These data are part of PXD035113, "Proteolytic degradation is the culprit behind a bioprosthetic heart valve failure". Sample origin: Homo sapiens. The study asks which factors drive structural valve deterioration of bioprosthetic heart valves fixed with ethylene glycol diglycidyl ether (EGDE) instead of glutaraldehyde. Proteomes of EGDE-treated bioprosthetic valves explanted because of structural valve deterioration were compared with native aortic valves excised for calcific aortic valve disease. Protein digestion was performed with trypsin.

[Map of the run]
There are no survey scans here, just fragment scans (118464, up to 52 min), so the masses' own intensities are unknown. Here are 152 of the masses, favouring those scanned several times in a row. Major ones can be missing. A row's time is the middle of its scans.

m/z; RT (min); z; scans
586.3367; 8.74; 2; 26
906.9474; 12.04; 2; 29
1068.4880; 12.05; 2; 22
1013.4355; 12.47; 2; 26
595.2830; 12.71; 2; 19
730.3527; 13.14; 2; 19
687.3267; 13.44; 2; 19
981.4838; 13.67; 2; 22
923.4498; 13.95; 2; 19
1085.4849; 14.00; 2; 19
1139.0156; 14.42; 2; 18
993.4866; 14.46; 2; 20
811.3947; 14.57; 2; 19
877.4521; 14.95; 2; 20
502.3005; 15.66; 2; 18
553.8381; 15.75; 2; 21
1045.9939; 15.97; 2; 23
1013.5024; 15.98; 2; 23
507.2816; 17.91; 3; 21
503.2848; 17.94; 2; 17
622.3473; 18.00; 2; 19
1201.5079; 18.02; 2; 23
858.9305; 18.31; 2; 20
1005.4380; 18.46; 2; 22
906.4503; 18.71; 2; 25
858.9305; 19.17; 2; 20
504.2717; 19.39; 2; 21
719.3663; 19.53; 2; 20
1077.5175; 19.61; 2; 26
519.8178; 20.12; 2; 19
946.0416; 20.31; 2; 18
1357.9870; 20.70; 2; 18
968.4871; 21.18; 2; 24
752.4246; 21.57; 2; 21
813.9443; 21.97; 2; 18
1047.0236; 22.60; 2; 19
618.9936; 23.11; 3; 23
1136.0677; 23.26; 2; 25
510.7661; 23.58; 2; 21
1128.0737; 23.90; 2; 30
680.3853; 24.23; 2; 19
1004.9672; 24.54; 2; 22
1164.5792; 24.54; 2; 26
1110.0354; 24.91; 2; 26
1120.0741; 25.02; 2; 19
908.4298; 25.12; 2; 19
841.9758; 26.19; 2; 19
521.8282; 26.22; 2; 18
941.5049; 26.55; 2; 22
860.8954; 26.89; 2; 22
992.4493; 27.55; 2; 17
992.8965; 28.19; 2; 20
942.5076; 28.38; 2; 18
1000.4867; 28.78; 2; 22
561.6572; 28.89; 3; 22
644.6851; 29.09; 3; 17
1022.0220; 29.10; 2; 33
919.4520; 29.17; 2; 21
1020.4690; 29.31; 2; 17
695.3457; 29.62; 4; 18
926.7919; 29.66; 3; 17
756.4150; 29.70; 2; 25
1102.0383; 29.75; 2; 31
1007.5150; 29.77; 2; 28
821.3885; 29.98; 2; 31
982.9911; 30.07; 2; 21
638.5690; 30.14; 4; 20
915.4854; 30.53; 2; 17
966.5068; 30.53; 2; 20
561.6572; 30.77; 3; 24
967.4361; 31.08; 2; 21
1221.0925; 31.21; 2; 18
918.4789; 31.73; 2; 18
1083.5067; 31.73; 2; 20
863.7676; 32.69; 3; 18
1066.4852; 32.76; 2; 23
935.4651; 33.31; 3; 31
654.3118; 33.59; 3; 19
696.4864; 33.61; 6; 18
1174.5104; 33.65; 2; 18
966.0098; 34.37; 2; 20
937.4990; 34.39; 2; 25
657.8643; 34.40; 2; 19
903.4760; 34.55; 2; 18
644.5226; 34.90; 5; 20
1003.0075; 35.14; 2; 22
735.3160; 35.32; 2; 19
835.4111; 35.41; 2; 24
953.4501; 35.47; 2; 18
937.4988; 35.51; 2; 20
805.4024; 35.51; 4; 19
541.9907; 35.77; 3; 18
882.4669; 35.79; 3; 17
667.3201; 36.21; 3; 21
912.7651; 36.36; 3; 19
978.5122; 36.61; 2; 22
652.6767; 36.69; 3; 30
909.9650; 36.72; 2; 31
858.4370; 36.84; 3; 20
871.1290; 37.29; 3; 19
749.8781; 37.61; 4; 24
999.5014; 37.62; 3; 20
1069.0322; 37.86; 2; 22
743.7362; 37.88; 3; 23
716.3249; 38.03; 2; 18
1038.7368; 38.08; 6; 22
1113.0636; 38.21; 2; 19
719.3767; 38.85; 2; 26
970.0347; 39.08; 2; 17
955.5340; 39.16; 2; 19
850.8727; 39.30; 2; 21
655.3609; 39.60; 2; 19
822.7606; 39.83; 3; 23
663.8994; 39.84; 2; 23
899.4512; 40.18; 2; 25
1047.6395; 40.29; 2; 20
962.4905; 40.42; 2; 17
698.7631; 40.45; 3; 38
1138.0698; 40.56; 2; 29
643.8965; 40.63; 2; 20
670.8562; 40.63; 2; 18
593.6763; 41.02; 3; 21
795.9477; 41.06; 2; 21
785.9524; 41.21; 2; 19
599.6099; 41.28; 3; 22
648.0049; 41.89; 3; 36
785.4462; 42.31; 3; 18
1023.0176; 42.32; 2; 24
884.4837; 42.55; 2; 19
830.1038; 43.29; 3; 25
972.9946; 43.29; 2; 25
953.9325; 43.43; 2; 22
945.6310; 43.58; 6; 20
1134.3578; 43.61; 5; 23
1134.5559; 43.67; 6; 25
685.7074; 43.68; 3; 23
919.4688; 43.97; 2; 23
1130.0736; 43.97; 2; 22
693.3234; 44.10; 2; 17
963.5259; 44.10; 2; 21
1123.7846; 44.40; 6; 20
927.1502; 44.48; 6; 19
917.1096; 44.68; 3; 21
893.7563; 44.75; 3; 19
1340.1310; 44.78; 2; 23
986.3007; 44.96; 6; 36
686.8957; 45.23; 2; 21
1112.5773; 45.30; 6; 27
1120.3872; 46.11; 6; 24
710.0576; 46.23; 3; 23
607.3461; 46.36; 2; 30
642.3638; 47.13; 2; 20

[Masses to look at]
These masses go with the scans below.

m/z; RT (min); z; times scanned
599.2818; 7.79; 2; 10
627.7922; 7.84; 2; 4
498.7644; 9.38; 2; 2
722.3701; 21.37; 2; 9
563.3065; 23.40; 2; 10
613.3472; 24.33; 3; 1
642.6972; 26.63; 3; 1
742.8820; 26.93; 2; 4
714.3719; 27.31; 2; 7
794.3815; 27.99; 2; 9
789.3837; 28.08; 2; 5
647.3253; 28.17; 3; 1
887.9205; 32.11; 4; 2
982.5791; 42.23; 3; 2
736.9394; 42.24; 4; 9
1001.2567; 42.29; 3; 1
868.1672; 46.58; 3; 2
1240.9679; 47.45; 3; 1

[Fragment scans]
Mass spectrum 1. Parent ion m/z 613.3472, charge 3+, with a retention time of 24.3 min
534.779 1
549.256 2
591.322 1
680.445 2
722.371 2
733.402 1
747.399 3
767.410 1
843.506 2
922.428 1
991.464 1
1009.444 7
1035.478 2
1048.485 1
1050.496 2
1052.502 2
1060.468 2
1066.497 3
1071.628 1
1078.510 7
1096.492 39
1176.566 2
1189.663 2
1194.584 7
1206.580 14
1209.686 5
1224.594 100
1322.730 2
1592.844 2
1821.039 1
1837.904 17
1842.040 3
Leading candidate: RPLSLLYLDHNGNVVK, fairly confident, 90%
Ion assignments:
mz,ion
767.410,y7
680.445,b6
843.506,b7
1071.628,b9
1322.730,b11
747.399,b13++
1592.844,b14

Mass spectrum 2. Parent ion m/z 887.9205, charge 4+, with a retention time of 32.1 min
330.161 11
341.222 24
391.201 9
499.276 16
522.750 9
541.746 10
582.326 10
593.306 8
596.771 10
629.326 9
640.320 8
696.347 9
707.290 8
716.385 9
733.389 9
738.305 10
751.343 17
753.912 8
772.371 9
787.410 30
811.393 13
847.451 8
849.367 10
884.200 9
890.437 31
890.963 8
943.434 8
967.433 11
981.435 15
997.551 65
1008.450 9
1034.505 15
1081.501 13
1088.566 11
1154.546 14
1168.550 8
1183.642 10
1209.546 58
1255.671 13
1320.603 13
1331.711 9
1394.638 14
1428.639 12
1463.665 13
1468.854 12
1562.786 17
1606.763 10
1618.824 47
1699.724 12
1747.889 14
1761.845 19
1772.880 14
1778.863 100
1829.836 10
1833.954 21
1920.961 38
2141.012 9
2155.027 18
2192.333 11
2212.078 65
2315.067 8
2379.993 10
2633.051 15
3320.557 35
Leading candidate: DLTSLGHNENQQGSFSSQGGSSFSVPIFYSSKR, fairly confident, 90%
Ion assignments:
mz,ion
787.410,y6
997.551,y8
499.276,y8++
1183.642,y10
1618.824,y15
1920.961,y18
1034.505,y19++
2155.027,y20
2212.078,y21
3320.557,y31
330.161,b3
967.433,b9
1081.501,b10
1209.546,b11
1394.638,b13
596.771,b11-NH3++
1320.603,b12-NH3
1463.665,b14-H2O
849.367,b16-H2O++

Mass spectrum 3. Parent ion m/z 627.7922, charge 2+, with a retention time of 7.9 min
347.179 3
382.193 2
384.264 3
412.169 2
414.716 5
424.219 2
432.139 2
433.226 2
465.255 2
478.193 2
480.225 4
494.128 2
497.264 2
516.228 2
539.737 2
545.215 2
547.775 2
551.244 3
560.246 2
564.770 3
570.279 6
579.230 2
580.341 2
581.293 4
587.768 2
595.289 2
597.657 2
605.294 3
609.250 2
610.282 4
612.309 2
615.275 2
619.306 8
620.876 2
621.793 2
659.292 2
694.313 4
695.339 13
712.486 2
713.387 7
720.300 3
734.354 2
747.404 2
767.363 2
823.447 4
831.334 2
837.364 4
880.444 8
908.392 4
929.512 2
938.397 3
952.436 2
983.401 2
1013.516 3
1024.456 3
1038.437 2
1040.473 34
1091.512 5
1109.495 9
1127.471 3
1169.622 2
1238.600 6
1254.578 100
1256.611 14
Leading candidate: DVC[+57.0215]K[+57.0215]NYAEAK, leaning, 75%
Ion assignments:
mz,ion
581.293,y5
695.339,y6
880.444,y7
1040.473,y8
570.279,y9++
560.246,b4
837.364,b6
908.392,b7
1254.578,precursor
478.193,int. NYAE

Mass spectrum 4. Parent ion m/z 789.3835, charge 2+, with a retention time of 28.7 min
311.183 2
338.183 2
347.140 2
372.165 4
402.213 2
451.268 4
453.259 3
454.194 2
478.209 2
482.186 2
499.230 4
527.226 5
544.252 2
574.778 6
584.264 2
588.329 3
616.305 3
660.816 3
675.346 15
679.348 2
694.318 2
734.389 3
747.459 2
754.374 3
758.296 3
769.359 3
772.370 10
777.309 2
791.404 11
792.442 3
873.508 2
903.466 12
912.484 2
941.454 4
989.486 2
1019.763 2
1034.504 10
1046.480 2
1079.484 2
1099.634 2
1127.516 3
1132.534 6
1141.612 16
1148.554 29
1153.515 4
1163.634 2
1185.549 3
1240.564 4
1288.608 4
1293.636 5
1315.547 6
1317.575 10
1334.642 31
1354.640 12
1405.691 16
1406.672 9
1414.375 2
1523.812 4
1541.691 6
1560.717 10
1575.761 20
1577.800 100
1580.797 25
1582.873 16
Leading candidate: ATAWNMLDSHLYR, confident, 99%
Ion assignments:
mz,ion
338.183,y2
451.268,y3
588.329,y4
675.346,y5
903.466,y7
1034.504,y8
1148.554,y9
574.778,y9++
1334.642,y10
1405.691,y11
544.252,b5
1127.516,b10
1240.564,b11
772.370,y6-H2O
527.226,b5-NH3
372.165,int. AWN

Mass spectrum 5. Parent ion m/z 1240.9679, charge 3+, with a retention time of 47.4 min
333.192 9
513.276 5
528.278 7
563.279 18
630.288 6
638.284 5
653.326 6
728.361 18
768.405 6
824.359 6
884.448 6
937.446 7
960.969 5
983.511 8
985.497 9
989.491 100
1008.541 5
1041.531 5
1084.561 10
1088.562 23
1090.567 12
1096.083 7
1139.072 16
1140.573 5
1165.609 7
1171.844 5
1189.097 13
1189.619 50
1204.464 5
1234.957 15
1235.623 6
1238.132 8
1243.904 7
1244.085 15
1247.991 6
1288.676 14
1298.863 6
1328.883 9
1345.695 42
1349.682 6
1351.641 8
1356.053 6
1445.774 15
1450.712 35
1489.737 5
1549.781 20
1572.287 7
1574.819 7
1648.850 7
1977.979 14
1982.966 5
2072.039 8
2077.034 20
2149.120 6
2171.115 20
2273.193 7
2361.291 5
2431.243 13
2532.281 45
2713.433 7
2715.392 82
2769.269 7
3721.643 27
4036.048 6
Leading candidate: YFPETWIWDLVVVNSAGVAEVGVTVPDTITEWK, confident, 99%
Ion assignments:
mz,ion
333.192,y2
563.279,y4
989.491,y8
1088.562,y9
1189.619,y10
1288.676,y11
1345.695,y12
638.284,b5
824.359,b6
937.446,b7
1351.641,b10
1450.712,b11
1549.781,b12
1648.850,b13
1977.979,b17
2077.034,b18
2532.281,b23
2715.392,b25-NH3
1234.957,precursor-H2O+++
528.278,int. IWDL

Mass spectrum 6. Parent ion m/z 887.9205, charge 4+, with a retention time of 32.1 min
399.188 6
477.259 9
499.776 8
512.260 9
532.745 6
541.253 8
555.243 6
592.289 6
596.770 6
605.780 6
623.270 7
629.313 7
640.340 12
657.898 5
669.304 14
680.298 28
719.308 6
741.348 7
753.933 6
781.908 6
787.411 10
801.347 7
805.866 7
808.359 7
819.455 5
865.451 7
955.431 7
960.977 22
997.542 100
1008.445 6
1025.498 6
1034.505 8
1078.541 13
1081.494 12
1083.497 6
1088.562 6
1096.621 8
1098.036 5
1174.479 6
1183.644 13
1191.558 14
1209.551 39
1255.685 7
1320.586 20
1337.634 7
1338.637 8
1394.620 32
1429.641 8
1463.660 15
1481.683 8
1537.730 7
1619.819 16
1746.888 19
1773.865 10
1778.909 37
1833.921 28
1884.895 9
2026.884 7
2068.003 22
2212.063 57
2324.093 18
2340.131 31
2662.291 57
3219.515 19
Same precursor as scan 2 and at about the same time. The peaks in common include scan 2's b10, b11, b13, y6, y8, y10, y19++ and y21.
Leading candidate: DLTSLGHNENQQGSFSSQGGSSFSVPIFYSSKR, fairly confident, 90%
Ion assignments:
mz,ion
640.340,y5
787.411,y6
997.542,y8
1096.621,y9
1183.644,y10
1746.888,y16
1833.921,y17
960.977,y18++
2068.003,y19
1034.505,y19++
2212.063,y21
2340.131,y22
3219.515,y30
1081.494,b10
541.253,b10++
1209.551,b11
1337.634,b12
669.304,b12++
1394.620,b13
1481.683,b14
741.348,b14++
1025.498,y19-H2O++
1098.036,y21-NH3++
399.188,b4-H2O
532.745,b10-NH3++
1191.558,b11-H2O
596.770,b11-NH3++
1320.586,b12-NH3
1463.660,b14-H2O
805.866,b15-H2O++
2026.884,b20-H2O
1338.637,b12 13C

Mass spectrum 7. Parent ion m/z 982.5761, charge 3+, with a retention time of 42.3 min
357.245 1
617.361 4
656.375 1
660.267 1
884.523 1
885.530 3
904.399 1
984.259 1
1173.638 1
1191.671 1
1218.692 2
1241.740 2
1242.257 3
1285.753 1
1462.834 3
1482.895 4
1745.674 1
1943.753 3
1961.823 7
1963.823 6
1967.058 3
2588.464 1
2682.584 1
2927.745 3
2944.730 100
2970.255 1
Leading candidate: YVLSPYKLNLVATPLFLKPGIPYPIK via the M+1 peak, fairly confident, 85%
Ion assignments:
mz,ion
357.245,y3
617.361,y5
884.523,y8
1482.895,y13
1241.740,y22++
2682.584,y24
1191.671,b10
1462.834,b13
2588.464,b23
1173.638,b10-H2O
1285.753,b23-H2O++
2944.730,precursor
885.530,y8 13C

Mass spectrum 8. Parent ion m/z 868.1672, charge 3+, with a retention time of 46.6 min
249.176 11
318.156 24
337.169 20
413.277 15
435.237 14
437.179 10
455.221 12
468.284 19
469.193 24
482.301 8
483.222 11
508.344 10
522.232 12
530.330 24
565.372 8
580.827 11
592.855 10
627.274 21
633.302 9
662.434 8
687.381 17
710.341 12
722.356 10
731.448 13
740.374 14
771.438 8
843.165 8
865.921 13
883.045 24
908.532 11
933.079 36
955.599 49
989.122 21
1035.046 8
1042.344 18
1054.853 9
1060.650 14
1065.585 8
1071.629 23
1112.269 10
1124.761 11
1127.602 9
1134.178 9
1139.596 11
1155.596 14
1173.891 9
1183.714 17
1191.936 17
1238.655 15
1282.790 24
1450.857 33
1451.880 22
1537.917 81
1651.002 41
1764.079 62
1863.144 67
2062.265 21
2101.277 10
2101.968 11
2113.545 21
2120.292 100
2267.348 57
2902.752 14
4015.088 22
Leading candidate: ATYFGSIVLLSPAVIDSPLKLELR, confident, 99%
Ion assignments:
mz,ion
530.330,y4
955.599,y8
1183.714,y10
1282.790,y11
1450.857,y13
1537.917,y14
1651.002,y15
1764.079,y16
1863.144,y17
2120.292,y20
1060.650,y20++
2267.348,y21
1134.178,y21++
483.222,b4
627.274,b6
740.374,b7
1065.585,b10
522.232,b5-H2O
722.356,b7-H2O
413.277,int. SIVL

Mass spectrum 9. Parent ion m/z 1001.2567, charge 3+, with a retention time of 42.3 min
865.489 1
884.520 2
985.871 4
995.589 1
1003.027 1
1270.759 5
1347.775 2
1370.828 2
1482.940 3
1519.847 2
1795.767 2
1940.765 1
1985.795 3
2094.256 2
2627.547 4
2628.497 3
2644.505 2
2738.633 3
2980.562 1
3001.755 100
Leading candidate: [+57.0215]-YVLSPYKLNLVATPLFLKPGIPYPIK, doubtful, 25%; alternatively YVLSPYK[+57.0215]LNLVATPLFLKPGIPYPIK, doubtful, 15%
Same sequence; the site is what is uncertain.
Ion assignments for the first candidate:
mz,ion
884.520,y8
2094.256,y19
1347.775,b11
1519.847,b13
865.489,b15++
995.589,b17++
2627.547,b23-H2O
2628.497,b23-NH3
3001.755,precursor

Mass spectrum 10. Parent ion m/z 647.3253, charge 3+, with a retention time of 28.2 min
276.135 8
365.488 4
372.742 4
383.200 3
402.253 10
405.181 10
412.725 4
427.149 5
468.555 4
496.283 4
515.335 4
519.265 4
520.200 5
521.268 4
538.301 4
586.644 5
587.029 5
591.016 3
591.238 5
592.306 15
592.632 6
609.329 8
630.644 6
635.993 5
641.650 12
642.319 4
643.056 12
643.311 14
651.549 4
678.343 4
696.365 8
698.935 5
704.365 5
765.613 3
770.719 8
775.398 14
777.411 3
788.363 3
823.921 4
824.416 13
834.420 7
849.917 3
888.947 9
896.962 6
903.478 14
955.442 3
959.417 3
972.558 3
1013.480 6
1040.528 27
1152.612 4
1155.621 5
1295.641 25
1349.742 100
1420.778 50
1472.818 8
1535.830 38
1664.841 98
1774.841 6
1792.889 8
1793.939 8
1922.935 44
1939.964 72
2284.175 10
Leading candidate: FQEDAPVIHQEMIGGLR, confident, 99%
Ion assignments:
mz,ion
402.253,y4
515.335,y5
775.398,y7
903.478,y8
1040.528,y9
1349.742,y12
1420.778,y13
1535.830,y14
1664.841,y15
1792.889,y16
896.962,y16++
276.135,b2
405.181,b3
520.200,b4
591.238,b5
519.265,b9++
823.921,y15-H2O++
824.416,y15-NH3++
641.650,precursor-NH3+++

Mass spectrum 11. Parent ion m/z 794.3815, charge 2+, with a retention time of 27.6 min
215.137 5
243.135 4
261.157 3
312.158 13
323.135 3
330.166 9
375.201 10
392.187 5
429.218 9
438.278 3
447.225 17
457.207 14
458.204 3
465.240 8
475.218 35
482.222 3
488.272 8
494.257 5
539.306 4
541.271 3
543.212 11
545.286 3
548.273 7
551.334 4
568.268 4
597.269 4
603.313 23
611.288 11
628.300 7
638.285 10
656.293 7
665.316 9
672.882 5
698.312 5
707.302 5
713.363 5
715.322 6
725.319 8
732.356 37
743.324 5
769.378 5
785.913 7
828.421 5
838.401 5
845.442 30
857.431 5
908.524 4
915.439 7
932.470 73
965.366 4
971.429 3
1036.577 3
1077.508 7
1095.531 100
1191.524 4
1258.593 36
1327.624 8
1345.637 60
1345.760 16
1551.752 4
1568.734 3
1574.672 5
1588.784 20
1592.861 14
Leading candidate: ELSYYSLEDLNNK, confident, 99%
Ion assignments:
mz,ion
261.157,y2
375.201,y3
603.313,y5
732.356,y6
845.442,y7
932.470,y8
1095.531,y9
548.273,y9++
1258.593,y10
1345.637,y11
243.135,b2
330.166,b3
656.293,b5
743.324,b6
1327.624,b11
715.322,y6-NH3
828.421,y7-NH3
915.439,y8-NH3
312.158,b3-H2O
475.218,b4-H2O
638.285,b5-H2O
725.319,b6-H2O
838.401,b7-H2O
215.137,a2
628.300,a5
457.207,int. DLNN

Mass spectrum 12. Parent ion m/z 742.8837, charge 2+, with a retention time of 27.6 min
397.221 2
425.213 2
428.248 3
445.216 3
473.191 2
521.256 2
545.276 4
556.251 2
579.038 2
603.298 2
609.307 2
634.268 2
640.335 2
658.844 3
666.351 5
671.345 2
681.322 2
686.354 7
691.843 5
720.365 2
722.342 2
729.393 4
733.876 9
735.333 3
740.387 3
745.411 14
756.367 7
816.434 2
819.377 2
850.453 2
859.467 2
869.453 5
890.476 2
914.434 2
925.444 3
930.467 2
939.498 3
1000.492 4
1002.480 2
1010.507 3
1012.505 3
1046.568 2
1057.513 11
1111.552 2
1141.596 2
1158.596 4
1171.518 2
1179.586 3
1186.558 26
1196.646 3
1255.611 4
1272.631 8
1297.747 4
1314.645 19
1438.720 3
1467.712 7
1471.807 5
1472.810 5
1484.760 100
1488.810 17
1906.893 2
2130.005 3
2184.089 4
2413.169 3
Leading candidate: [+57.0215]-LKEGMLSIMSYR, leaning, 70%
Ion assignments:
mz,ion
425.213,y3
556.251,y4
756.367,y6
869.453,y7
1000.492,y8
1057.513,y9
1186.558,y10
1314.645,y11
428.248,b3
729.393,b6
816.434,b7
733.876,precursor-H2O++
1484.760,precursor

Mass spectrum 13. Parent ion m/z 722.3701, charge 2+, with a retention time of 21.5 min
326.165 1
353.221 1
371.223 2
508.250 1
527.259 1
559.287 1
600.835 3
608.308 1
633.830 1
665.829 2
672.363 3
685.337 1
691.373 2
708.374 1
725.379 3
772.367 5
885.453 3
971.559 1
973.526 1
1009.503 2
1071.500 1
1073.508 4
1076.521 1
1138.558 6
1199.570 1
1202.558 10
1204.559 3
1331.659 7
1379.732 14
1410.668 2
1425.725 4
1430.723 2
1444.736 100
Leading candidate: LKEGMLSIM[+15.9949]SYR, confident, 99%
Ion assignments:
mz,ion
685.337,y5
772.367,y6
885.453,y7
1073.508,y9
1202.558,y10
665.829,y11++
371.223,b3
559.287,b5
672.363,b6
508.250,y4-CH4SO
1138.558,y10-CH4SO
633.830,y11-CH4SO++
353.221,b3-H2O

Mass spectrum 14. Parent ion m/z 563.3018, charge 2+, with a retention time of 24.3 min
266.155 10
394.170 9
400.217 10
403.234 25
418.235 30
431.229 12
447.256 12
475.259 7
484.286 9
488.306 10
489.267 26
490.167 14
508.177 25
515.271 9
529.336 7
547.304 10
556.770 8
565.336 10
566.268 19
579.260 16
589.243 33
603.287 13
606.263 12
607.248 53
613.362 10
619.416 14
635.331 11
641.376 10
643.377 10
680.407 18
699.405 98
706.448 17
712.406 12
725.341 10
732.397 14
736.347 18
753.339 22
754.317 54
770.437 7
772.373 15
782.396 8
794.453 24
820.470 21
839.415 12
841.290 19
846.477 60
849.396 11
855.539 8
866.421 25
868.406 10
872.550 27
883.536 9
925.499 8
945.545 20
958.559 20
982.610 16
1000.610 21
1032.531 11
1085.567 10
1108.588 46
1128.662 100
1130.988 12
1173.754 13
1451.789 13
Leading candidate: QGHN[-17.0265]SVFLIK, doubtful, 25%; alternatively Q[-17.0265]GHNSVFLIK, doubtful, 15%
Same sequence; the site is what is uncertain.
Ion assignments for the first candidate:
mz,ion
619.416,y5
706.448,y6
606.263,b6
753.339,b7
866.421,b8
490.167,b5-NH3
589.243,b6-NH3
849.396,b8-NH3
725.341,a7

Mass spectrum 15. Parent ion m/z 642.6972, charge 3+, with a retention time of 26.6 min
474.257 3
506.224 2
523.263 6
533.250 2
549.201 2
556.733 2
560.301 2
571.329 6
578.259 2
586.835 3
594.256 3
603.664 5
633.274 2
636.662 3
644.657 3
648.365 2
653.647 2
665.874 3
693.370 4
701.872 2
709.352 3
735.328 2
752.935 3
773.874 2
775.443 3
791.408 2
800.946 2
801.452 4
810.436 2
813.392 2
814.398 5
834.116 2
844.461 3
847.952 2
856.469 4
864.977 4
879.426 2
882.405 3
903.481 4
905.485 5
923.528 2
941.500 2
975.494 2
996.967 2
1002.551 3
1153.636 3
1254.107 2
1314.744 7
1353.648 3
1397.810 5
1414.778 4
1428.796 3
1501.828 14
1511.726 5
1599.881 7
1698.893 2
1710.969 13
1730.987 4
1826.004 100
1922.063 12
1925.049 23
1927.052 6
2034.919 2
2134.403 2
Leading candidate: AAGLQAEIGQVKQELSRK, tentative, 60%
Ion assignments:
mz,ion
586.835,y10++
1414.778,y12

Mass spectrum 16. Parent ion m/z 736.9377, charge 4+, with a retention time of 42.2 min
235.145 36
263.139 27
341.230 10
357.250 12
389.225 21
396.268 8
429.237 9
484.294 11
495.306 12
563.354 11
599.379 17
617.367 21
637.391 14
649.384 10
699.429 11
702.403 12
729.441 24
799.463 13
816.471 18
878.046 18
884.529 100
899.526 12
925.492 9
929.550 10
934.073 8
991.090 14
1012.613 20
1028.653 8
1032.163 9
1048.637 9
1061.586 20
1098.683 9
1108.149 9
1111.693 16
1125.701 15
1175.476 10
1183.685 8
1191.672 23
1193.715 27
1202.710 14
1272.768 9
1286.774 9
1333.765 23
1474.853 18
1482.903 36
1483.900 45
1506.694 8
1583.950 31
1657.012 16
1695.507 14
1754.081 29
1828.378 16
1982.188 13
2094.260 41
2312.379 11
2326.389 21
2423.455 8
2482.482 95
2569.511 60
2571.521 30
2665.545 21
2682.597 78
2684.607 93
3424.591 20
Leading candidate: YVLSPYKLNLVATPLFLKPGIPYPIK, confident, 99%
Ion assignments:
mz,ion
357.250,y3
617.367,y5
884.529,y8
1012.613,y9
1125.701,y10
563.354,y10++
1272.768,y11
1482.903,y13
1583.950,y14
1754.081,y16
934.073,y17++
991.090,y18++
2094.260,y19
1111.693,y20++
2482.482,y22
2569.511,y23
2682.597,y24
263.139,b2
1191.672,b10
1108.149,b20++
2665.545,y24-NH3
235.145,a2
1483.900,y13 13C

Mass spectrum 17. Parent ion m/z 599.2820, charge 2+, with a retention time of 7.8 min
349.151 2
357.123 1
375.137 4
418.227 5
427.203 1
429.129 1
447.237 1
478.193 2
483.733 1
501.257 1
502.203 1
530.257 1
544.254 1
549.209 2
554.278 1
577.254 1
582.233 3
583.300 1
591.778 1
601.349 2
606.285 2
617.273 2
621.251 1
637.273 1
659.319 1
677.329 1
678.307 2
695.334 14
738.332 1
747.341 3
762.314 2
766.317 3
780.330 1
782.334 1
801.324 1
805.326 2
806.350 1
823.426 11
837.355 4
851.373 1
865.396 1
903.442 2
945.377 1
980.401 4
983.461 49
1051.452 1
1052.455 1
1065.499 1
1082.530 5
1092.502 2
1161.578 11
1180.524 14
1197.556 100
Leading candidate: DVC[+57.0215]KNYAEAK, confident, 99%
Ion assignments:
mz,ion
418.227,y4
695.334,y6
823.426,y7
983.461,y8
1082.530,y9
375.137,b3
617.273,b5
780.330,b6
851.373,b7
980.401,b8
1051.452,b9
677.329,y6-H2O
678.307,y6-NH3
1065.499,y9-NH3
357.123,b3-H2O
762.314,b6-H2O
1197.556,precursor
349.151,int. NYA
478.193,int. NYAE
1052.455,b9 13C

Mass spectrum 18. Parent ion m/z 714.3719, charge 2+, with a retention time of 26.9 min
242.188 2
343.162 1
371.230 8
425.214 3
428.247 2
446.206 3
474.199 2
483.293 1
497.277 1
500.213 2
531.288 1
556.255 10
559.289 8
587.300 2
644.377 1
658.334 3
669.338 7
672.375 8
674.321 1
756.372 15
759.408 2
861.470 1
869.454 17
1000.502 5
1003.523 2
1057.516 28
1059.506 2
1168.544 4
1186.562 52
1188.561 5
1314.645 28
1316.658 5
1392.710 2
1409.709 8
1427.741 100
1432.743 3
Compared with scan 13, this peptide measures about 16.00 Da lighter. Recurring here: scan 13's b3, b5 and b6. Shifted by that mass: that scan's y5 to 669.338, y6 to 756.372, y7 to 869.454, y9 to 1057.516, y10 to 1186.562.
Leading candidate: LKEGMLSIMSYR, confident, 99%
Ion assignments:
mz,ion
425.214,y3
556.255,y4
669.338,y5
756.372,y6
869.454,y7
1000.502,y8
1057.516,y9
1186.562,y10
1314.645,y11
242.188,b2
371.230,b3
428.247,b4
559.289,b5
672.375,b6
759.408,b7
1003.523,b9
1168.544,y10-H2O
644.377,a6
1427.741,precursor
446.206,int. KEGM

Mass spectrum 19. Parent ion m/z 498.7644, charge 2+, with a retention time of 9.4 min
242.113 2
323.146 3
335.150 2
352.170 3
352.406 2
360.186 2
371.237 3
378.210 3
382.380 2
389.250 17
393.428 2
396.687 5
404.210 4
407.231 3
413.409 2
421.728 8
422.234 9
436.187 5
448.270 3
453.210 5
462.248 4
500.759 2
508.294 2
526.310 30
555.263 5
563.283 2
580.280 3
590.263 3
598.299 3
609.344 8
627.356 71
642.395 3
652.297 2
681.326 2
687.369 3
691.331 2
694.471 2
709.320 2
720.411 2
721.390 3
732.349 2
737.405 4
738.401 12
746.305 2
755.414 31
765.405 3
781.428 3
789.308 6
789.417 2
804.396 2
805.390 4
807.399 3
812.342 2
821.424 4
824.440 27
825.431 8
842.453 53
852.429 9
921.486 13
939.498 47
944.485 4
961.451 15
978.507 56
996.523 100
Leading candidate: GPSQTHTIR, confident, 99%
Ion assignments:
mz,ion
389.250,y3
526.310,y4
627.356,y5
755.414,y6
378.210,y6++
842.453,y7
421.728,y7++
939.498,y8
242.113,b3
709.320,b7
371.237,y3-H2O
508.294,y4-H2O
609.344,y5-H2O
737.405,y6-H2O
824.440,y7-H2O
921.486,y8-H2O
453.210,b5-H2O
590.263,b6-H2O
804.396,b8-H2O
805.390,b8-NH3
681.326,a7
996.523,precursor

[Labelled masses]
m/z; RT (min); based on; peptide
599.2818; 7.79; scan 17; DVC[+57.0215]KNYAEAK
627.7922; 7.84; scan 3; DVC[+57.0215]K[+57.0215]NYAEAK (uncertain)
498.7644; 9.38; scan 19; GPSQTHTIR
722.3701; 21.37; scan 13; LKEGMLSIM[+15.9949]SYR
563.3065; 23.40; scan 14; QGHN[-17.0265]SVFLIK (only a guess)
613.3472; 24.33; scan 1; RPLSLLYLDHNGNVVK
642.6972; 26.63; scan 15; AAGLQAEIGQVKQELSRK (uncertain)
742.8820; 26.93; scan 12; [+57.0215]-LKEGMLSIMSYR (uncertain)
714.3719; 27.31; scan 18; LKEGMLSIMSYR
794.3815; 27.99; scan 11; ELSYYSLEDLNNK
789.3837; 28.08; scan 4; ATAWNMLDSHLYR
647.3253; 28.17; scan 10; FQEDAPVIHQEMIGGLR
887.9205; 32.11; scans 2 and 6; DLTSLGHNENQQGSFSSQGGSSFSVPIFYSSKR
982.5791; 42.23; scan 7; YVLSPYKLNLVATPLFLKPGIPYPIK via the M+1 peak
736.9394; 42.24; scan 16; YVLSPYKLNLVATPLFLKPGIPYPIK
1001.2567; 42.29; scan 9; [+57.0215]-YVLSPYKLNLVATPLFLKPGIPYPIK (only a guess)
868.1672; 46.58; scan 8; ATYFGSIVLLSPAVIDSPLKLELR
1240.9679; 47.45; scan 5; YFPETWIWDLVVVNSAGVAEVGVTVPDTITEWK